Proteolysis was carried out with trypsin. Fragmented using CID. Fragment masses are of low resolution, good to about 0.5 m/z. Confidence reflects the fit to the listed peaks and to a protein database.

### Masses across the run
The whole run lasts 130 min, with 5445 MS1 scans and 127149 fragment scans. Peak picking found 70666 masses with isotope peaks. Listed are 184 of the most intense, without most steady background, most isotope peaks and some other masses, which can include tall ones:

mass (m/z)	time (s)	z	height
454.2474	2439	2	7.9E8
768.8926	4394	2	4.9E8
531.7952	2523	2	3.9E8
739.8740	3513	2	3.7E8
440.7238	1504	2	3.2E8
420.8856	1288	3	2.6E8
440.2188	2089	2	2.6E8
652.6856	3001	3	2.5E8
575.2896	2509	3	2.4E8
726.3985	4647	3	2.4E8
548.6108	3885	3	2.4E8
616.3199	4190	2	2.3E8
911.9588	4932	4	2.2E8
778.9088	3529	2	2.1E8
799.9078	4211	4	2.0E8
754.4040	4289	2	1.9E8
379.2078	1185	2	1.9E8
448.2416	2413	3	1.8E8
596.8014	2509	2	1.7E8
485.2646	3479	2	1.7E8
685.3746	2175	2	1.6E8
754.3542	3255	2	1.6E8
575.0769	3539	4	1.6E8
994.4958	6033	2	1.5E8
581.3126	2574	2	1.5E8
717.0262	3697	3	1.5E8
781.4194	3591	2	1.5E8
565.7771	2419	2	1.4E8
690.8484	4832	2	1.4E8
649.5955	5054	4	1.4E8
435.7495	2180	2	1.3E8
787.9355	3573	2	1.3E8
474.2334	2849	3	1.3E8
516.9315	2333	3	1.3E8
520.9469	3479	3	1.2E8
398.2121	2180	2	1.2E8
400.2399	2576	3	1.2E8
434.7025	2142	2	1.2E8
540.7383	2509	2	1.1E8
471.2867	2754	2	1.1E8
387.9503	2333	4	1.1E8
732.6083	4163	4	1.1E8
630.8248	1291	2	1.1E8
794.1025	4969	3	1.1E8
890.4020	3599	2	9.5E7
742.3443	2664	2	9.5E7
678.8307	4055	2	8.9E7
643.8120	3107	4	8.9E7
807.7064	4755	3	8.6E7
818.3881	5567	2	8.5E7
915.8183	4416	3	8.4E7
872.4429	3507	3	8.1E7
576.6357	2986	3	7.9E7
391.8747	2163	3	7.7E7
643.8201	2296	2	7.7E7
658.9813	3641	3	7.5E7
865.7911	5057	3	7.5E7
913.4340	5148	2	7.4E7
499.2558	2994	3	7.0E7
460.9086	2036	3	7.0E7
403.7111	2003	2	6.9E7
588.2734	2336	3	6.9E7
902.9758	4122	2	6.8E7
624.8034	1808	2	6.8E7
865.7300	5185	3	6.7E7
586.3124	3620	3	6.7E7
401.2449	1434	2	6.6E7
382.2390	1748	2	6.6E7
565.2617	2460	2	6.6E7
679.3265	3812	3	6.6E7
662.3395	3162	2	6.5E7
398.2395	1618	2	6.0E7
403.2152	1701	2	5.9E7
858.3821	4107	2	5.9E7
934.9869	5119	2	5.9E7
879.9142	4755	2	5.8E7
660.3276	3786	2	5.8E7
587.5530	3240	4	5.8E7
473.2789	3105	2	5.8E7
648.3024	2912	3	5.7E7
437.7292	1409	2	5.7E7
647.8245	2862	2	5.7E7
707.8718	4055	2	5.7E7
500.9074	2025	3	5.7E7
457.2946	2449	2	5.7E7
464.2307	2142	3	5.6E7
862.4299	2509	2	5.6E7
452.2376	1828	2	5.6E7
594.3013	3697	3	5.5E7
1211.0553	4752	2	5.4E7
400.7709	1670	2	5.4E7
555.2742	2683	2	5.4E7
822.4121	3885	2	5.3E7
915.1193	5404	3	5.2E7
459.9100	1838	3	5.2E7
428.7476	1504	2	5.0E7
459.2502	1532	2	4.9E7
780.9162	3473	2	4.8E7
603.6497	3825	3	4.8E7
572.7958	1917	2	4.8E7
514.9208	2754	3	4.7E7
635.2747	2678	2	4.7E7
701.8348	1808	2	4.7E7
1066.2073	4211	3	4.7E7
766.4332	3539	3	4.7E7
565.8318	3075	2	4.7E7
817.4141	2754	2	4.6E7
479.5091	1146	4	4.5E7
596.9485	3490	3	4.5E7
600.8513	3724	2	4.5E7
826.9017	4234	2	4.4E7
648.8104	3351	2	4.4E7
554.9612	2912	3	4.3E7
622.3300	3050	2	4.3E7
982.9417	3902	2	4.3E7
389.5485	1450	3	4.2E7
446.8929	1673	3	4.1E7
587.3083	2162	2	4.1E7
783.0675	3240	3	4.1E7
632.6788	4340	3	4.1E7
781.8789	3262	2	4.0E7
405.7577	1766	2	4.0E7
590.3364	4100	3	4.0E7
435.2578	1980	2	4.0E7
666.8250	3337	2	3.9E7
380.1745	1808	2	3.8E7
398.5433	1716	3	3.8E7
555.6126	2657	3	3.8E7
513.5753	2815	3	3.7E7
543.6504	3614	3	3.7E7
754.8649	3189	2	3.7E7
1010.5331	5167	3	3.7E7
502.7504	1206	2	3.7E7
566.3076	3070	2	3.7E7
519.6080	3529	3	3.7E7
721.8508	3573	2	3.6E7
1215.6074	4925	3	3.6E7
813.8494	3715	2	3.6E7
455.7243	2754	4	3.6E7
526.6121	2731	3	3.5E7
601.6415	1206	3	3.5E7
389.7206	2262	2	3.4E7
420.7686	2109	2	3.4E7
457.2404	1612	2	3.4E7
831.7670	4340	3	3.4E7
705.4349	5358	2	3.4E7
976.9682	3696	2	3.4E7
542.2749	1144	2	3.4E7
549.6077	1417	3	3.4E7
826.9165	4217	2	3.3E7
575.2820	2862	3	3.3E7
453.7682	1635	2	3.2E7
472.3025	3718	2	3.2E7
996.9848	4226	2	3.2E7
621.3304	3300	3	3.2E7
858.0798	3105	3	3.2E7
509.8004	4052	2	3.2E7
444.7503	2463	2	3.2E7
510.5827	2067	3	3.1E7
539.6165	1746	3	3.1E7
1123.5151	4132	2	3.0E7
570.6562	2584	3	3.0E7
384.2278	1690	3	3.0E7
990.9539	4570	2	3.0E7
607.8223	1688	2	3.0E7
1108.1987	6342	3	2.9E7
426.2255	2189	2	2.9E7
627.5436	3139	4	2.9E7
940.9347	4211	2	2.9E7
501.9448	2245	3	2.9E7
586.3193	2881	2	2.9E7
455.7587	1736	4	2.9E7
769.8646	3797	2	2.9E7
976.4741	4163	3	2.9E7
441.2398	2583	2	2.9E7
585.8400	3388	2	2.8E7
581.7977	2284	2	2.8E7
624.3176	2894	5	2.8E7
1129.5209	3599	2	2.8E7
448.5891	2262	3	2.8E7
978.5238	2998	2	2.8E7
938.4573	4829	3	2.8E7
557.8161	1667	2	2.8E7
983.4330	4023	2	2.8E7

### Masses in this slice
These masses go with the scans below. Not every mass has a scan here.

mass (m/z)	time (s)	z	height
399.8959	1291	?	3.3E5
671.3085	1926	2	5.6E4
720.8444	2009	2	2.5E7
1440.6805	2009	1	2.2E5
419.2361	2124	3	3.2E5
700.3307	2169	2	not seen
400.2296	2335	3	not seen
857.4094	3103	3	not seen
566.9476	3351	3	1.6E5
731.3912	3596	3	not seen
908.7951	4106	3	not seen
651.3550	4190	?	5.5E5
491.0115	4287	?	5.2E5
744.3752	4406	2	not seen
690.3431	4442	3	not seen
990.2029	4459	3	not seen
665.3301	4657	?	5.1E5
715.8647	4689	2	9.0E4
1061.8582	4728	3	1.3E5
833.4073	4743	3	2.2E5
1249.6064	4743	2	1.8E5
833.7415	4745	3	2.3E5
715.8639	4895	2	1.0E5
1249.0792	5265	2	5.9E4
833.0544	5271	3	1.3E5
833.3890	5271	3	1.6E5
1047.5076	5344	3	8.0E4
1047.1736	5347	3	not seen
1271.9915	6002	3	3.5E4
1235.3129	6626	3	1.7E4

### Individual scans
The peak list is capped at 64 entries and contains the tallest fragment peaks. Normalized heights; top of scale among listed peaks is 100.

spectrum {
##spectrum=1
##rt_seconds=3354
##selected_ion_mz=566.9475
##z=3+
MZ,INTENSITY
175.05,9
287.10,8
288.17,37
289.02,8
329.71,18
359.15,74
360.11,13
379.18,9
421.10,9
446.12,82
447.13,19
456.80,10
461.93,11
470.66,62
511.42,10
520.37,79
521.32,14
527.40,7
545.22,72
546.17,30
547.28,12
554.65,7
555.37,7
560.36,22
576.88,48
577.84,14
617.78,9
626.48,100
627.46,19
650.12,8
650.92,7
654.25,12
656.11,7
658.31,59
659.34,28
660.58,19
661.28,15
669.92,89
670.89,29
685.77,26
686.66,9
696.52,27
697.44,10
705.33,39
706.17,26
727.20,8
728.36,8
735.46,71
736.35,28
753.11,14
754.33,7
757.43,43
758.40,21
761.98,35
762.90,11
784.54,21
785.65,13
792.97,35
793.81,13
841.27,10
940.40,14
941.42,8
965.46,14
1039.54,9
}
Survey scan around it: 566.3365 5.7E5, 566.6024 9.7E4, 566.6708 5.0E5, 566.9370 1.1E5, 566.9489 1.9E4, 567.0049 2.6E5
Matches:
* MRDAADPSPPNKMLR	90%
What each peak is:
175.05  y1
288.17  y2 or b2
379.18  b7++
520.37  y9++
545.22  b5
546.17  b5 13C
547.28  y4
576.88  b11++
661.28  y5
757.43  b7
758.40  y6
784.54  y14++
1039.54  y9

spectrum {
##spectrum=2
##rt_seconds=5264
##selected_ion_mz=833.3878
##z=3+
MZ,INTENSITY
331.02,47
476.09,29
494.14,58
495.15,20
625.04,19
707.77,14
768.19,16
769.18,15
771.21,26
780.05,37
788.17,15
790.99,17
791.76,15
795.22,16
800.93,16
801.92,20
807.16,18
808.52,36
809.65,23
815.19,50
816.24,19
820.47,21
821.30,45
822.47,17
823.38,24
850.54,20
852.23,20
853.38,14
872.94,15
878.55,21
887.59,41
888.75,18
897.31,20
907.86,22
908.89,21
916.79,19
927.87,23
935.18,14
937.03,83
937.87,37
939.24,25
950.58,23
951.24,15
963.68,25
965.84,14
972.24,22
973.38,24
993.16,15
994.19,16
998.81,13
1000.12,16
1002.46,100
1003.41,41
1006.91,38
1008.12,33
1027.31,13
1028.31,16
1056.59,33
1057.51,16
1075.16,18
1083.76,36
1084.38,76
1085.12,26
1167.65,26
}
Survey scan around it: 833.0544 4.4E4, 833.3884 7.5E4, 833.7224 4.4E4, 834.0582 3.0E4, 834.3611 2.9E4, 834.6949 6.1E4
Matches:
* QWQPDIEWAEQFSGAVMYPSK at M+1	80%
What each peak is:
331.02  y3
476.09  y4-H2O
494.14  y4
495.15  y4 13C
625.04  y5
707.77  y13++
768.19  b6
780.05  b12++
795.22  y7
800.93  y14++
823.38  b13++
852.23  y8
853.38  y8 13C
887.59  b15++
897.31  b7
937.03  b16++
939.24  y9
1002.46  b17++
1028.31  y18++
1084.38  b18++

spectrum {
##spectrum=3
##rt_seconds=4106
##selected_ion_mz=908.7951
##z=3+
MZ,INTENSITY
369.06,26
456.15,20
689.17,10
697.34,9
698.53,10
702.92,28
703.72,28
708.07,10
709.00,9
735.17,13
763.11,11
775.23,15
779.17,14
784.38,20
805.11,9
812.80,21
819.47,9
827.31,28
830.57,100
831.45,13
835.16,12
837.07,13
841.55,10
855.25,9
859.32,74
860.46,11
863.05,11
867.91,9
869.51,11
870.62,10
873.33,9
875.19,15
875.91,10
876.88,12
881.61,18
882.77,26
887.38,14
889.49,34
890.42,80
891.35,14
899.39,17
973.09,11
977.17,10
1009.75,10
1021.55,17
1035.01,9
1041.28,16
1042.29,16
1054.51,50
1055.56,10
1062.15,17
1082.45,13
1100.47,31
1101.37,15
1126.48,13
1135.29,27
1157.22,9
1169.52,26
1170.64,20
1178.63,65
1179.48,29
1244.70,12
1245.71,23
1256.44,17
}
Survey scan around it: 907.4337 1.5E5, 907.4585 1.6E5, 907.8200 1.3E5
Matches:
* VASSSQELAQVGPAAMLN(+0.98)GQSLQSPPR	40%
What each peak is:
369.06  y3
456.15  y4
689.17  b7
697.34  y6
784.38  y7 or y15++
812.80  y16++
855.25  b9-H2O
869.51  b18-H2O++
873.33  b9
1082.45  b11-H2O
1100.47  b11
1101.37  b11 13C
1135.29  b23++
1178.63  b24++

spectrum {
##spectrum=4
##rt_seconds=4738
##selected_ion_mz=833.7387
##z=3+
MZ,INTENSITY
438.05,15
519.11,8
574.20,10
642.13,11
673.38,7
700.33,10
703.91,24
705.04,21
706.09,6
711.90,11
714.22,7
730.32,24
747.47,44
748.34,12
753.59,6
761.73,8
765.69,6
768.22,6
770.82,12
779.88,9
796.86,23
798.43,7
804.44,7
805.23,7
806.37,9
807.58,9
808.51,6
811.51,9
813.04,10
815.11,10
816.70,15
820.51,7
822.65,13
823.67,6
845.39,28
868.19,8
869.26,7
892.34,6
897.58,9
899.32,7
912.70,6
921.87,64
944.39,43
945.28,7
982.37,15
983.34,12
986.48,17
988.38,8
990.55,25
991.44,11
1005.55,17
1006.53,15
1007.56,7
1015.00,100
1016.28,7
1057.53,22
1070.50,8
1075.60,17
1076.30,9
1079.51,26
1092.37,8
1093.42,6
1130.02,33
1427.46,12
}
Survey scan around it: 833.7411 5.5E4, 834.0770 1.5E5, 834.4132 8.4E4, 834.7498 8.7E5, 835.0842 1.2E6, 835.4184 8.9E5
Matches:
* VNFGTPEFLSPEVVNYDQISDK at M+1	60%
* VN(+0.98)FGTPEFLSPEVVNYDQISDK	5%
What each peak is, assuming the first:
519.11  b5
700.33  b13-H2O++
703.91  y12++
747.47  y13++
868.19  y7
892.34  b8
897.58  b16++
982.37  y8
983.34  y8 13C
988.38  b9-NH3
990.55  y17++
1005.55  b9
1075.60  b19++
1092.37  b10
1093.42  b10 13C

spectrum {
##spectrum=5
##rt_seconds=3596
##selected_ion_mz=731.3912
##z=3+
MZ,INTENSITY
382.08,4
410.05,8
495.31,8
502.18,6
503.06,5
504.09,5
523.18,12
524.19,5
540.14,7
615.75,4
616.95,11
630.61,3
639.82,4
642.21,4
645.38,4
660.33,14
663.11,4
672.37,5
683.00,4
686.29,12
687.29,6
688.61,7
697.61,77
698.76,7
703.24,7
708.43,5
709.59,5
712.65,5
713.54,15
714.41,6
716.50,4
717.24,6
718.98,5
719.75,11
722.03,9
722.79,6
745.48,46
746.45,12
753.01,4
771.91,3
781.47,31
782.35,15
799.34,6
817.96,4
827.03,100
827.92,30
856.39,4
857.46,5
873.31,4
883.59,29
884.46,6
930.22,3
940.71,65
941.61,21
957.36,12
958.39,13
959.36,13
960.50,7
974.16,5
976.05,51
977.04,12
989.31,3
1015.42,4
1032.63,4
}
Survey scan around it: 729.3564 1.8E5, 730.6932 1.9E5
Matches:
* AGLANLYGISGSVNVTGDEVKK	99%
What each peak is:
523.18  b6-NH3
524.19  b6-NH3 13C
616.95  y12++
660.33  y13++
686.29  b7-NH3
687.29  b7-NH3 13C
703.24  b7
745.48  y15++
827.03  y16++
857.46  y8-H2O
883.59  y17++
940.71  y18++
976.05  y19++
1032.63  y20++

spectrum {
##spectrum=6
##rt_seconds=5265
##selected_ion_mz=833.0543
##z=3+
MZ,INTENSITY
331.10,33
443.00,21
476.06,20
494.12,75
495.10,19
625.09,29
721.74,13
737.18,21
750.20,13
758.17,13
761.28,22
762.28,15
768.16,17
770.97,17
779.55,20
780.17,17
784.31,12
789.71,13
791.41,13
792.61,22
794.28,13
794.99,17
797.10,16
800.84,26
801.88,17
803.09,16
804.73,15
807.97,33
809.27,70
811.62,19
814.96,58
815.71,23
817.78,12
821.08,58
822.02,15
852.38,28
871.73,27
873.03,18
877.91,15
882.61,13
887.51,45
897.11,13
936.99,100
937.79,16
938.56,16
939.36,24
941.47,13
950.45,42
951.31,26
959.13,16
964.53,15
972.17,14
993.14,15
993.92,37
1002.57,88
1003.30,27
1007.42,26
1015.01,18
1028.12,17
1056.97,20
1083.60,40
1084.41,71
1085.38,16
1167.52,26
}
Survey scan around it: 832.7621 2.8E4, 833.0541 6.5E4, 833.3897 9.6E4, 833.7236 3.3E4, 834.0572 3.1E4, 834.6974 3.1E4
Matches:
* QWQPDIEWAEQFSGAVMYPSK	99%
What each peak is:
331.10  y3
494.12  y4
495.10  y4 13C
625.09  y5
800.84  y14++
852.38  y8
887.51  b15++
936.99  b16++
939.36  y9
1002.57  b17++
1028.12  y18++
1084.41  b18++

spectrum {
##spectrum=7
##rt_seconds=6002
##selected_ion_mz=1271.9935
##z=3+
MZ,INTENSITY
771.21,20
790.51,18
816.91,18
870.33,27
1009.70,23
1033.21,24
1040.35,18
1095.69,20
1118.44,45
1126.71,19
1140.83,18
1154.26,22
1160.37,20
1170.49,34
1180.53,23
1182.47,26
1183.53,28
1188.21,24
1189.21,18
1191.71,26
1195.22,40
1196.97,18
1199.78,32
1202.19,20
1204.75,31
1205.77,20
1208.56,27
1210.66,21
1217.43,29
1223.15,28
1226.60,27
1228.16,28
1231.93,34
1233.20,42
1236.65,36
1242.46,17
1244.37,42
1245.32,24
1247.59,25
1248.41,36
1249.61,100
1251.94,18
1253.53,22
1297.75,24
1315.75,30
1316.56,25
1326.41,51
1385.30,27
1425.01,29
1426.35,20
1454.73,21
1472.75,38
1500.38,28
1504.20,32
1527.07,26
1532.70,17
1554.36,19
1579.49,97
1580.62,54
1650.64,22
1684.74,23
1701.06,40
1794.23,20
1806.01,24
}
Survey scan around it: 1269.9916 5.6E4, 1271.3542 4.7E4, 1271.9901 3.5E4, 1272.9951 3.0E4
Matches:
* VWVN(+0.98)GNKPGFIQFLGETQFAPGQWAGIVLDEPIGK	50%
* VWVNGN(+0.98)KPGFIQFLGETQFAPGQWAGIVLDEPIGK	10%
* VWVNGNKPGFIQ(+0.98)FLGETQFAPGQWAGIVLDEPIGK	5%
* VWVNGNKPGFIQFLGETQ(+0.98)FAPGQWAGIVLDEPIGK	5%
What each peak is, assuming the first:
790.51  y15++
870.33  y8
1040.35  y10
1118.44  b20++
1195.22  b22++
1297.75  y12
1472.75  b27++
1650.64  y16
1701.06  b31++
1806.01  b33++

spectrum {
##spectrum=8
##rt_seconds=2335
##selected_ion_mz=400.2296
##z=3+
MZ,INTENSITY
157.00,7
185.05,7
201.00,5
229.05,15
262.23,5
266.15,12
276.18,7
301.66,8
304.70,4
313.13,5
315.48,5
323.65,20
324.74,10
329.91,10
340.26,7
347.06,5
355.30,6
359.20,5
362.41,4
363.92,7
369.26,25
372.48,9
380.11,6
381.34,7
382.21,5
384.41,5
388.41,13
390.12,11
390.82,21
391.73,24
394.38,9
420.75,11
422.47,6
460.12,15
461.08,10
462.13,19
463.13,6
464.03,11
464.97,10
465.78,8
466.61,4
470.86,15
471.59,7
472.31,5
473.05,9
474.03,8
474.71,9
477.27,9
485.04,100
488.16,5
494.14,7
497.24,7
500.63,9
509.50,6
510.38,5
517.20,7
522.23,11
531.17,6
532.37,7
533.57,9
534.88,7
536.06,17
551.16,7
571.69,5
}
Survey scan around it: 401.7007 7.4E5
Matches:
* LRPALGECLAR	98%
What each peak is:
359.20  y3
369.26  b7++
394.38  parent-H2O+++
420.75  b8++
462.13  y4
463.13  y4 13C
477.27  b9++

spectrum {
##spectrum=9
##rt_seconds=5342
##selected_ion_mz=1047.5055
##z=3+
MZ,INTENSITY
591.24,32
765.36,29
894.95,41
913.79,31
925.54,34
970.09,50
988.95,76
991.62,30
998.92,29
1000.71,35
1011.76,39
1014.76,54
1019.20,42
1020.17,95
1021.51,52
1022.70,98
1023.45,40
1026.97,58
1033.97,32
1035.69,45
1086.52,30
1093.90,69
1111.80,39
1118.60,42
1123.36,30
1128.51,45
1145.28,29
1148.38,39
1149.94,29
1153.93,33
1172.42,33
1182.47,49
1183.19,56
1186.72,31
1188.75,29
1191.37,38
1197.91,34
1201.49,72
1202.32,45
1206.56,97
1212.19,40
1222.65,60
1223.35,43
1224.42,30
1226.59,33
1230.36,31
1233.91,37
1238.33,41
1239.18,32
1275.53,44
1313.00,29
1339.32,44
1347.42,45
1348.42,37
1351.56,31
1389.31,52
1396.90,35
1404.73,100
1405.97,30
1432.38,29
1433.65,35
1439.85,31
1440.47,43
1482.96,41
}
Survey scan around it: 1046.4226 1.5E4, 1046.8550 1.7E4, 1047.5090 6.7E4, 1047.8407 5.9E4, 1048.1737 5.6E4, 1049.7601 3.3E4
Matches:
* YWVNTLSSSSLLTNADYTTGQVFDLSEK at M+1	45%
* YWVNTLSSSSLLTN(+0.98)ADYTTGQVFDLSEK	35%
What each peak is, assuming the first:
591.24  y5
894.95  y16++
998.92  y18-H2O++
1022.70  y9
1123.36  y10
1182.47  y22++
1201.49  b22++
1275.53  b23++
1351.56  b12
1389.31  b25++

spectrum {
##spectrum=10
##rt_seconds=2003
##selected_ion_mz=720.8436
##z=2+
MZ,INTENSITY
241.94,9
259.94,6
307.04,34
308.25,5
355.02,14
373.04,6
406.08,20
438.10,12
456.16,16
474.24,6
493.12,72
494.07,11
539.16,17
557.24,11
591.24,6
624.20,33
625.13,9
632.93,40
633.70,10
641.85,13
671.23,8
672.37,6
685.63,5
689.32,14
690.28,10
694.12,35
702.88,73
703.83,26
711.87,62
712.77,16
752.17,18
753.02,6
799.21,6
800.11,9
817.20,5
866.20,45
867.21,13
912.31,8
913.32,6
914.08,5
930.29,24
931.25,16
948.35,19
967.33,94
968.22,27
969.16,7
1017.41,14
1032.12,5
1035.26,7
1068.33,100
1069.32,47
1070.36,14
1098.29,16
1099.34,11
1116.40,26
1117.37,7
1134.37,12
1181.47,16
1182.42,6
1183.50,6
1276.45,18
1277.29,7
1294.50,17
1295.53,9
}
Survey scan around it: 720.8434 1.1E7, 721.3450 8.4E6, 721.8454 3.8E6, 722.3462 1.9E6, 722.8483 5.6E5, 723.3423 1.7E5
Matches:
* TGTLTTNQMSVC(+57.02)K	99%
What each peak is:
241.94  b3-H2O
259.94  b3
307.04  y2
355.02  b4-H2O
373.04  b4
406.08  y3
456.16  b5-H2O
474.24  b5
493.12  y4
494.07  y4 13C
557.24  b6-H2O
591.24  y10++
624.20  y5
625.13  y5 13C
632.93  y11-H2O++
641.85  y11++
671.23  b7-H2O
689.32  b7
711.87  parent-H2O++
752.17  y6
753.02  y6 13C
799.21  b8-H2O
817.20  b8
866.20  y7
867.21  y7 13C
930.29  b9-H2O
931.25  b9-H2O 13C
948.35  b9
967.33  y8
968.22  y8 13C
1017.41  b10-H2O
1035.26  b10
1068.33  y9
1069.32  y9 13C
1116.40  b11-H2O
1134.37  b11
1181.47  y10
1182.42  y10 13C
1276.45  b12-H2O
1277.29  b12-H2O 13C
1294.50  b12
1295.53  b12 13C

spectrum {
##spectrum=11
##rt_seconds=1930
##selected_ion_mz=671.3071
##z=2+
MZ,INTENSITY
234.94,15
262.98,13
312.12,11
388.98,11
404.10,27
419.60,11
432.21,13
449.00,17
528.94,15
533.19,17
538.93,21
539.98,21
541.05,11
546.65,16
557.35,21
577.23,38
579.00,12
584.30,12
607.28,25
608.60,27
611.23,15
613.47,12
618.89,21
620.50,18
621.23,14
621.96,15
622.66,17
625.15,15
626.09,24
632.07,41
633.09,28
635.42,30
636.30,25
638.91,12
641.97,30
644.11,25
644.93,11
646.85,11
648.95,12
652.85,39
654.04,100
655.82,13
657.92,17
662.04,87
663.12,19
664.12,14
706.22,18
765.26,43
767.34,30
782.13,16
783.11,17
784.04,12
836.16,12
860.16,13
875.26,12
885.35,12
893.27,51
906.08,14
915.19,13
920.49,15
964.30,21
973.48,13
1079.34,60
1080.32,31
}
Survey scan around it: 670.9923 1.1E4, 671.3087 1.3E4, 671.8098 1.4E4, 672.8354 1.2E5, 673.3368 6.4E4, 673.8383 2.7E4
Matches:
* YVDAGAETMTQR	99%
What each peak is:
234.94  a2
262.98  b2
404.10  y3
449.00  b4
577.23  b6
662.04  parent-H2O++
706.22  b7
765.26  y6
836.16  y7
875.26  y8-H2O
893.27  y8
964.30  y9
1079.34  y10
1080.32  y10 13C

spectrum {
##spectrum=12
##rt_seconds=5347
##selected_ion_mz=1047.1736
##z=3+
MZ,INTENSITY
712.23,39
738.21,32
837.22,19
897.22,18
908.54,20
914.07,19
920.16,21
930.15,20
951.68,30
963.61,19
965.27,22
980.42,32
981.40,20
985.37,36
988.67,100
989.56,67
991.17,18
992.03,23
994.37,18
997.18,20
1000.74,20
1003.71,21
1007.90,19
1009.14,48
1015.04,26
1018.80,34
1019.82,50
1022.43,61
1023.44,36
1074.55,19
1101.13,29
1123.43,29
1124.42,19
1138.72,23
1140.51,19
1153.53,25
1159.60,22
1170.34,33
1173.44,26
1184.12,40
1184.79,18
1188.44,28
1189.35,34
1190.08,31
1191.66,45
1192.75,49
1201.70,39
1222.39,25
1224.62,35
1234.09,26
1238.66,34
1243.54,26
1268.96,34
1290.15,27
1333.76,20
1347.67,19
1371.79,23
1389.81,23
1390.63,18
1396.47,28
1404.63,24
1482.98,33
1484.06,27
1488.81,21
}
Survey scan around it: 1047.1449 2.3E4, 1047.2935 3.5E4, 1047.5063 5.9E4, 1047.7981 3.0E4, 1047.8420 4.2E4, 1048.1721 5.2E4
Matches:
* YWVNTLSSSSLLTNADYTTGQVFDLSEK	90%
What each peak is:
738.21  y6
837.22  y7
951.68  y17++
965.27  y8
1007.90  y18++
1009.14  b18++
1022.43  y9
1023.44  y9 13C
1123.43  y10
1124.42  y10 13C
1138.72  y21++
1192.75  b22-H2O++
1201.70  b22++
1224.62  y11
1238.66  b11 or y23++
1488.81  y27++

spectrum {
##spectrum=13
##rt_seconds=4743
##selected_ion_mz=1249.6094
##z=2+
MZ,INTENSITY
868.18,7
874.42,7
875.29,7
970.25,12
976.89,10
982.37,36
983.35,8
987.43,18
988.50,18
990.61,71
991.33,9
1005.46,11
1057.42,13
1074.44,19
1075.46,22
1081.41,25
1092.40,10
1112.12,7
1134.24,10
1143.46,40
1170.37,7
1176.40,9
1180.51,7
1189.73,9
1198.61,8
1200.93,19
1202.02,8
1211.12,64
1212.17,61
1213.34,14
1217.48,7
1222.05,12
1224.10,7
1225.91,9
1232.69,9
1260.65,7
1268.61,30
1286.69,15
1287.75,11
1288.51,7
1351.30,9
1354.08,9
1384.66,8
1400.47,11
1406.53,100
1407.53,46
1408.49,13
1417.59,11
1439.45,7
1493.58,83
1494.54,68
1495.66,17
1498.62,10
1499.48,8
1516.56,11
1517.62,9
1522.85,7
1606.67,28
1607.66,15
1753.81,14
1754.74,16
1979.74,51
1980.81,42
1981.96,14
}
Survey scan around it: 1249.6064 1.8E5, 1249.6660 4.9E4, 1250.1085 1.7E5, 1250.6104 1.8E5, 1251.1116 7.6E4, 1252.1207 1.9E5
Matches:
* VNFGTPEFLSPEVVNYDQISDK	99%
What each peak is:
874.42  b8-H2O
875.29  b8-NH3
982.37  y8
983.35  y8 13C
987.43  b9-H2O
990.61  y17++
1005.46  b9
1074.44  b10-H2O
1075.46  b10-NH3
1081.41  y9
1092.40  b10
1143.46  y20++
1180.51  y10
1400.47  b13-NH3
1406.53  y12
1407.53  y12 13C
1417.59  b13
1493.58  y13
1494.54  y13 13C
1498.62  b14-H2O
1499.48  b14-H2O 13C
1516.56  b14
1517.62  b14 13C
1606.67  y14
1607.66  y14 13C
1753.81  y15
1754.74  y15 13C
1979.74  y17
1980.81  y17 13C

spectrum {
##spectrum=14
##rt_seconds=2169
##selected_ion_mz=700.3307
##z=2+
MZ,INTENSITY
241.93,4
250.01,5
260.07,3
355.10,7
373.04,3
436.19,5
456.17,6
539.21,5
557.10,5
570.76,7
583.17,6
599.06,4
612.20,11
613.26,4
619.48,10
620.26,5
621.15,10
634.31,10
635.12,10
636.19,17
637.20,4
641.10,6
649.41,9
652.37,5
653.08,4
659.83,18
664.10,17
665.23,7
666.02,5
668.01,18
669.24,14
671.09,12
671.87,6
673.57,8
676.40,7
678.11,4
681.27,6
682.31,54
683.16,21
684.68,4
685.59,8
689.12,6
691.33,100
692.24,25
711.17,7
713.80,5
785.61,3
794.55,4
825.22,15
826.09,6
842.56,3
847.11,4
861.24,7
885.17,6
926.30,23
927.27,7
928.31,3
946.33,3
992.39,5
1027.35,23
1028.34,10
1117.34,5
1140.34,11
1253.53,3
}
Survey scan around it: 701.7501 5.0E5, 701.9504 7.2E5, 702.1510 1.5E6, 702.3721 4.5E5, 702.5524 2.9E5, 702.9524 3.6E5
Against scan 10, this peptide measures about 41.03 Da lighter. Shared peaks include that scan's b3, b4 and b7. Moved by the same mass: that scan's b12 to 1253.53, y5 to 583.17, y6 to 711.17, y7 to 825.22, y8 to 926.30.
Matches:
* TGTLTTNQM(+15.99)SVCK	99%
What each peak is:
241.93  b3-H2O
250.01  y2
260.07  b3
355.10  b4-H2O
373.04  b4
436.19  y4
456.17  b5-H2O
557.10  b6-H2O
570.76  y10++
583.17  y5
612.20  y11-H2O++
621.15  y11++
671.09  b7-H2O
689.12  b7
691.33  parent-H2O++
711.17  y6
825.22  y7
826.09  y7 13C
926.30  y8
927.27  y8 13C
946.33  b9-H2O
1027.35  y9
1028.34  y9 13C
1140.34  y10
1253.53  b12

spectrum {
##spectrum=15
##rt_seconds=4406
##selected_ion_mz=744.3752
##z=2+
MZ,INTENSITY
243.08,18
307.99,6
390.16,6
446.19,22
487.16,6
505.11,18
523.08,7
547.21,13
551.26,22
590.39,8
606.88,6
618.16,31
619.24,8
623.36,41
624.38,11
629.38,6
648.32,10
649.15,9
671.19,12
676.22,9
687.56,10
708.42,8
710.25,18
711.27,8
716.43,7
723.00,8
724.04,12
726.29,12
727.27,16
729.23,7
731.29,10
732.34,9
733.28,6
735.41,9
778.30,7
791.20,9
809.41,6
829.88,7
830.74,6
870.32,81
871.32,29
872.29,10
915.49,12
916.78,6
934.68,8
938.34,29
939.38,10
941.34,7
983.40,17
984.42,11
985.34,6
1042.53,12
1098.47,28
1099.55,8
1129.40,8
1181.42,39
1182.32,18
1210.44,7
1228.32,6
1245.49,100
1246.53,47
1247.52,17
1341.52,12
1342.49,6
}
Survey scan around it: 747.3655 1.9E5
Matches:
* IEFDIC(+57.02)YTSVLK	99%
What each peak is:
243.08  b2 or y2-NH3
390.16  b3
446.19  y4
487.16  b4-H2O
505.11  b4
547.21  y5
618.16  b5
619.24  b5 13C
623.36  y10++
710.25  y6
711.27  y6 13C
735.41  parent-H2O++
778.30  b6
870.32  y7
871.32  y7 13C
941.34  b7
983.40  y8
984.42  y8 13C
1098.47  y9
1099.55  y9 13C
1129.40  b9
1210.44  b10-H2O
1228.32  b10
1245.49  y10
1246.53  y10 13C
1341.52  b11
1342.49  b11 13C

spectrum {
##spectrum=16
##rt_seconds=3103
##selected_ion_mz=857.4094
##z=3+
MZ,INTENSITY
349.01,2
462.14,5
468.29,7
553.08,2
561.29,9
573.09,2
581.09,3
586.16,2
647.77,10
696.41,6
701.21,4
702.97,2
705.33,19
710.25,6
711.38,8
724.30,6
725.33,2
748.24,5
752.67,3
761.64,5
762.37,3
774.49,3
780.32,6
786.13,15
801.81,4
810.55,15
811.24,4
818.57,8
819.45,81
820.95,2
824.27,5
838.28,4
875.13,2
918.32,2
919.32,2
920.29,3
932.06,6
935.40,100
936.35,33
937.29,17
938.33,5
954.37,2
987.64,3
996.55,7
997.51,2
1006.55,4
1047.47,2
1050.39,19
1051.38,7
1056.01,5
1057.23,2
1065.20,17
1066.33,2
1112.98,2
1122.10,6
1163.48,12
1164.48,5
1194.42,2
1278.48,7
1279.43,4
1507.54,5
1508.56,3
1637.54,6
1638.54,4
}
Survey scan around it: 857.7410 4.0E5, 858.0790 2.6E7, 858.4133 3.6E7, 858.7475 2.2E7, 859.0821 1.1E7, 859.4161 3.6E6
Matches:
* HNPKTNEDFEFLYNALEFWR	15%
* CDACPVGFTGPM(+15.99)VQGVGINFAKTNK	10%
What each peak is, assuming the first:
349.01  b3
468.29  y7++
561.29  b5-NH3
935.40  y7
1047.47  y16++

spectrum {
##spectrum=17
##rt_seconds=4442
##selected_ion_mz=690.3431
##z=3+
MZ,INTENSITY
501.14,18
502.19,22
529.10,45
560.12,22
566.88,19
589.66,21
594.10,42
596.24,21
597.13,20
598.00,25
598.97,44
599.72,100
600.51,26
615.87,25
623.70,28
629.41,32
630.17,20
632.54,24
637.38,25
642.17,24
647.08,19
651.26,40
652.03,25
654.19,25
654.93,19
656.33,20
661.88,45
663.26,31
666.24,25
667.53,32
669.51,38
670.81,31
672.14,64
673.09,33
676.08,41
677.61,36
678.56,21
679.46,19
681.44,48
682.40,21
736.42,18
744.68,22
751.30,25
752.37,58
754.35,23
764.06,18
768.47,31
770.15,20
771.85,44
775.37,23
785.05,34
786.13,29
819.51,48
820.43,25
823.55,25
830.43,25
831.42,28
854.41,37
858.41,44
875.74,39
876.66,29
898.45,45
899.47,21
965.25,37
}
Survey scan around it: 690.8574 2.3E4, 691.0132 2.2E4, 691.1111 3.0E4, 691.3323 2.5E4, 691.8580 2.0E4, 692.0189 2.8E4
Matches:
* HEIAFLGPPSEAMWALGDK	90%
What each peak is:
651.26  y12++
736.42  y14++
768.47  b7
819.51  b15++

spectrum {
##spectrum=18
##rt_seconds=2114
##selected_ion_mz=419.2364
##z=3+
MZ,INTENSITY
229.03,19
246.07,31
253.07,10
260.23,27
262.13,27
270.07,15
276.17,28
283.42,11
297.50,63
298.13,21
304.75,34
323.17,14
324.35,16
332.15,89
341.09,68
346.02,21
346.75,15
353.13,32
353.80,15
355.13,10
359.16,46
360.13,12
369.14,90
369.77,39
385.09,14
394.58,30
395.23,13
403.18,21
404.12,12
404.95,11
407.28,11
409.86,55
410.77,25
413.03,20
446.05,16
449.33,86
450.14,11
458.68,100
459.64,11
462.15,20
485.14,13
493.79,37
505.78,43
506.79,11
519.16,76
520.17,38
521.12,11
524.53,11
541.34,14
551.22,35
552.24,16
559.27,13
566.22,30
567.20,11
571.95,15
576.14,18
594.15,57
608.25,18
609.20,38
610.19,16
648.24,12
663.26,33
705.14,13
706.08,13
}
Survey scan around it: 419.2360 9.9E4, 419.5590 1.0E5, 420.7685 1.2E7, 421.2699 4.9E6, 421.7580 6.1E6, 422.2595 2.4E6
Relative to scan 8, this peptide measures about 57.02 Da heavier. Shared peaks include that scan's b7++ and y3. Shifted by that mass, divided by the ion's charge: scan 8's b8++ to 449.33, b9++ to 505.78, y4 to 519.16.
Matches:
* LRPALGEC(+57.02)LAR	99%
What each peak is:
246.07  y2
270.07  b2
276.17  b5++
304.75  b6++
341.09  y3-H2O
353.13  y6++
359.16  y3
360.13  y3 13C
369.14  b7++
409.86  y7++
449.33  b8++
493.79  y9++
505.78  b9++
519.16  y4
541.34  b10++
551.22  b5
552.24  b5 13C
571.95  y10++
608.25  b6
648.24  y5
705.14  y6

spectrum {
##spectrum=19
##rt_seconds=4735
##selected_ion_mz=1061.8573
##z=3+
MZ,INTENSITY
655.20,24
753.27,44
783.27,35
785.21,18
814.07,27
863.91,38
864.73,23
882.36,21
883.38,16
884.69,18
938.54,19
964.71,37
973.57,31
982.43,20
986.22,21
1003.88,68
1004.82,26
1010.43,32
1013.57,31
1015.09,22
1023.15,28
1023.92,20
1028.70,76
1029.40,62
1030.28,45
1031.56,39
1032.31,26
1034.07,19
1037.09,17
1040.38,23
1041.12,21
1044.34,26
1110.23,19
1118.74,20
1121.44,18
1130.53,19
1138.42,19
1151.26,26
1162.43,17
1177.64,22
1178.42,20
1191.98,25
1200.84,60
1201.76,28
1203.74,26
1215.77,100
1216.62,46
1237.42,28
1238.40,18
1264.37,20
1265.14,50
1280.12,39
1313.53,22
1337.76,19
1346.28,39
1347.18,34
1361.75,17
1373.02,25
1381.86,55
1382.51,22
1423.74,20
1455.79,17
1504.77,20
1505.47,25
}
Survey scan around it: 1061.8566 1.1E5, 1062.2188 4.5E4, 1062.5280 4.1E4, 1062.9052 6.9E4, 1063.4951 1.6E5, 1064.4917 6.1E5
Matches:
* THTQDAVPLTLGQEFSGYVQQVQYAM(+15.99)VR at M+1	90%
What each peak is:
655.20  y5
753.27  b7
783.27  y6
863.91  b16++
882.36  y7
973.57  b18++
1003.88  y17++
1010.43  y8
1023.15  b19++
1121.44  y9-NH3
1138.42  y9
1151.26  b21++
1177.64  b11
1200.84  b22++
1215.77  y21++
1237.42  y10
1238.40  y10 13C
1346.28  b24++
1381.86  b25++
1382.51  y11-H2O
1504.77  b27++

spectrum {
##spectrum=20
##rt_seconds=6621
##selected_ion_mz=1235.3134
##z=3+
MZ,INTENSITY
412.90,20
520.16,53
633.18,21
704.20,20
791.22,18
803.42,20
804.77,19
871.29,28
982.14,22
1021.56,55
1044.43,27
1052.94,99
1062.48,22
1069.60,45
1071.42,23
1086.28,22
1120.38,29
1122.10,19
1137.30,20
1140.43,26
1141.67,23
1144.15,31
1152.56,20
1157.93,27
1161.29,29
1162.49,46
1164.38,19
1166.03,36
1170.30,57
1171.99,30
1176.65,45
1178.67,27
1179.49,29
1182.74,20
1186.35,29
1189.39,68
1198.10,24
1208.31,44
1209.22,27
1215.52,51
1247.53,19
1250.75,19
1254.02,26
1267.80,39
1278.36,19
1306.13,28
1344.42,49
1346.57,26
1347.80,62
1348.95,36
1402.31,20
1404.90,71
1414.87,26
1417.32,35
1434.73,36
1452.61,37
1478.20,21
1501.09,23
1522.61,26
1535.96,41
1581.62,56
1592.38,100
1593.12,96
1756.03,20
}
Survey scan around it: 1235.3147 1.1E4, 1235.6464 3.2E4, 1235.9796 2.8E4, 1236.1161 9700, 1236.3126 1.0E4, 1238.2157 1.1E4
Matches:
* QGGAVPIGIGIGNADISEMQTISFIPDFAVAIPTFR at M+1	55%
What each peak is:
520.16  y4
633.18  y5
704.20  y6
791.22  y14++
803.42  y7
1021.56  y9
1052.94  b22-H2O++
1062.48  b22++
1170.30  b24-H2O++
1179.49  b24++
1346.57  y12
1535.96  b31++
1592.38  b32++
1756.03  b35-H2O++

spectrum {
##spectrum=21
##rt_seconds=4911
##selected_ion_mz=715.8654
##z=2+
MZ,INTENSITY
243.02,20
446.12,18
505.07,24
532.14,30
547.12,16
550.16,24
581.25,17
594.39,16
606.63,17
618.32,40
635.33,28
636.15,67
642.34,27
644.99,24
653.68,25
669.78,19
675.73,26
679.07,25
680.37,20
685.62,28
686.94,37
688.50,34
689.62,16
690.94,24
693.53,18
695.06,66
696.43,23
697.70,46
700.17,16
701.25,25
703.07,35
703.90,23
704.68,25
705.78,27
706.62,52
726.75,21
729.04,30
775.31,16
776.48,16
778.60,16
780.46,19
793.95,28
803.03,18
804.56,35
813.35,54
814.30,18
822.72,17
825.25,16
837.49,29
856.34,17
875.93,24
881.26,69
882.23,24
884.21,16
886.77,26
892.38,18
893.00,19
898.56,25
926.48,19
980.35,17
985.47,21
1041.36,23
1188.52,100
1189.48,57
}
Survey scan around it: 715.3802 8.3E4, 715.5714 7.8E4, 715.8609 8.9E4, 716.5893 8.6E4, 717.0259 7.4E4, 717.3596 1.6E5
Against scan 15, the neutral mass is about 57.02 Da lighter. The peaks in common include scan 15's b4, b5, y4 and y5. Moved by the same mass: that scan's b7 to 884.21, y7 to 813.35, y8 to 926.48, y9 to 1041.36, y10 to 1188.52.
Matches:
* IEFDICYTSVLK	99%
What each peak is:
243.02  b2
446.12  y4
505.07  b4
547.12  y5
618.32  b5
706.62  parent-H2O++
813.35  y7
814.30  y7 13C
884.21  b7
926.48  y8
985.47  b8
1041.36  y9
1188.52  y10
1189.48  y10 13C

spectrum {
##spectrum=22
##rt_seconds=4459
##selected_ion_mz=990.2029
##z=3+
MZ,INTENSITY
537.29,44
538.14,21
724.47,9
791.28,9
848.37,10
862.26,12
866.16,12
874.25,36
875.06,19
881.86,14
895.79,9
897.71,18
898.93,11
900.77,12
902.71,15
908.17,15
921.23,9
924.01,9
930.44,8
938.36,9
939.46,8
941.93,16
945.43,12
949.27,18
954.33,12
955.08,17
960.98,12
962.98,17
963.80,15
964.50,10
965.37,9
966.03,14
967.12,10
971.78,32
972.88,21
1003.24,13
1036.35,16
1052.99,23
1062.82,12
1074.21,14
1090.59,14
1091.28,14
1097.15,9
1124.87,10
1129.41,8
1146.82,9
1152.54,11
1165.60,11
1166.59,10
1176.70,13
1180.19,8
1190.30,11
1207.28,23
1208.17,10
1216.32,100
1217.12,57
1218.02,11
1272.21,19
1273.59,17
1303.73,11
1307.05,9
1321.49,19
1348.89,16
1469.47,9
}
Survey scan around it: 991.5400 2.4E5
Matches:
* KPAAGLSAAPVPPAAAPLLDFSSDSVPPAPR at M+1	30%
What each peak is:
537.29  y5
538.14  y5 13C
945.43  b11-H2O or y19-H2O++
954.33  y19++
1003.24  y20++
1052.99  y21++
1129.41  a13
1216.32  b26++
1272.21  y26++
1348.89  b29++

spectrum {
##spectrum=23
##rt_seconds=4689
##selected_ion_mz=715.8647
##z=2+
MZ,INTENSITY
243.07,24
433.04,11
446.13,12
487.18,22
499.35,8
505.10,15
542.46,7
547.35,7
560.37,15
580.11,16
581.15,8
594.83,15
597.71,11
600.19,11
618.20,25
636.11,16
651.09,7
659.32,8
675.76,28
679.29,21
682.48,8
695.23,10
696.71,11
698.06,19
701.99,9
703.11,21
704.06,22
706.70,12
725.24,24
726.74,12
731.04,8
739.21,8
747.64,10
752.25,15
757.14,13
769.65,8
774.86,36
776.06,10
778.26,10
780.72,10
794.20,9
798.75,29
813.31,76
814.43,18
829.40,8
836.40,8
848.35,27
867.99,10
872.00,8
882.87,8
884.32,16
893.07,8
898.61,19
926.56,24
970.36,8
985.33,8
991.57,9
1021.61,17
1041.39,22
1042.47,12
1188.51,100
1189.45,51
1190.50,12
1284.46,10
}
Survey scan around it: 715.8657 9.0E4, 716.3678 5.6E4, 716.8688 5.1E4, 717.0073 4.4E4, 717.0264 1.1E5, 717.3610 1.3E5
Same precursor as scan 21, but 4 min earlier. Shared peaks include that scan's b7, b8, y4, y5, y7, y8, y9 and y10.
Matches:
* IEFDICYTSVLK	99%
What each peak is:
243.07  b2
446.13  y4
487.18  b4-H2O
505.10  b4
547.35  y5
594.83  y10++
600.19  b5-H2O
618.20  b5
659.32  y11++
706.70  parent-H2O++
813.31  y7
814.43  y7 13C
884.32  b7
926.56  y8
985.33  b8
1041.39  y9
1042.47  y9 13C
1188.51  y10
1189.45  y10 13C
1284.46  b11

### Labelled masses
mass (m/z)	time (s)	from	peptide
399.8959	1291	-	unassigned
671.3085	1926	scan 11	YVDAGAETMTQR
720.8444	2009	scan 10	TGTLTTNQMSVC(+57.02)K
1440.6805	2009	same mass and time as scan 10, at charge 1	TGTLTTNQMSVC(+57.02)K
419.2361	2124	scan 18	LRPALGEC(+57.02)LAR
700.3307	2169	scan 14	TGTLTTNQM(+15.99)SVCK
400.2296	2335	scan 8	LRPALGECLAR
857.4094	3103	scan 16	HNPKTNEDFEFLYNALEFWR (only a guess)
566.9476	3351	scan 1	MRDAADPSPPNKMLR
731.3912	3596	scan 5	AGLANLYGISGSVNVTGDEVKK
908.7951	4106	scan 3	VASSSQELAQVGPAAMLN(+0.98)GQSLQSPPR (only a guess)
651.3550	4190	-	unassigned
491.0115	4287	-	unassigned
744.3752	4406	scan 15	IEFDIC(+57.02)YTSVLK
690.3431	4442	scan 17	HEIAFLGPPSEAMWALGDK
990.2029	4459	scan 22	KPAAGLSAAPVPPAAAPLLDFSSDSVPPAPR at M+1 (only a guess)
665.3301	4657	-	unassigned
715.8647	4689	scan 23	IEFDICYTSVLK
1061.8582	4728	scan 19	THTQDAVPLTLGQEFSGYVQQVQYAM(+15.99)VR at M+1
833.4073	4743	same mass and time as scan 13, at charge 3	VNFGTPEFLSPEVVNYDQISDK
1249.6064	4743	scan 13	VNFGTPEFLSPEVVNYDQISDK
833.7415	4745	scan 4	VNFGTPEFLSPEVVNYDQISDK at M+1 (uncertain)
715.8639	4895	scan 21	IEFDICYTSVLK
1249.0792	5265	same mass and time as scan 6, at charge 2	QWQPDIEWAEQFSGAVMYPSK
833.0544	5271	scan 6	QWQPDIEWAEQFSGAVMYPSK
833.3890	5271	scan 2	QWQPDIEWAEQFSGAVMYPSK at M+1 (uncertain)
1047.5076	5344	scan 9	YWVNTLSSSSLLTNADYTTGQVFDLSEK at M+1 (only a guess)
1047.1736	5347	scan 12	YWVNTLSSSSLLTNADYTTGQVFDLSEK
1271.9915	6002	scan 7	VWVN(+0.98)GNKPGFIQFLGETQFAPGQWAGIVLDEPIGK (uncertain)
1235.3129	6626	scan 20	QGGAVPIGIGIGNADISEMQTISFIPDFAVAIPTFR at M+1 (uncertain)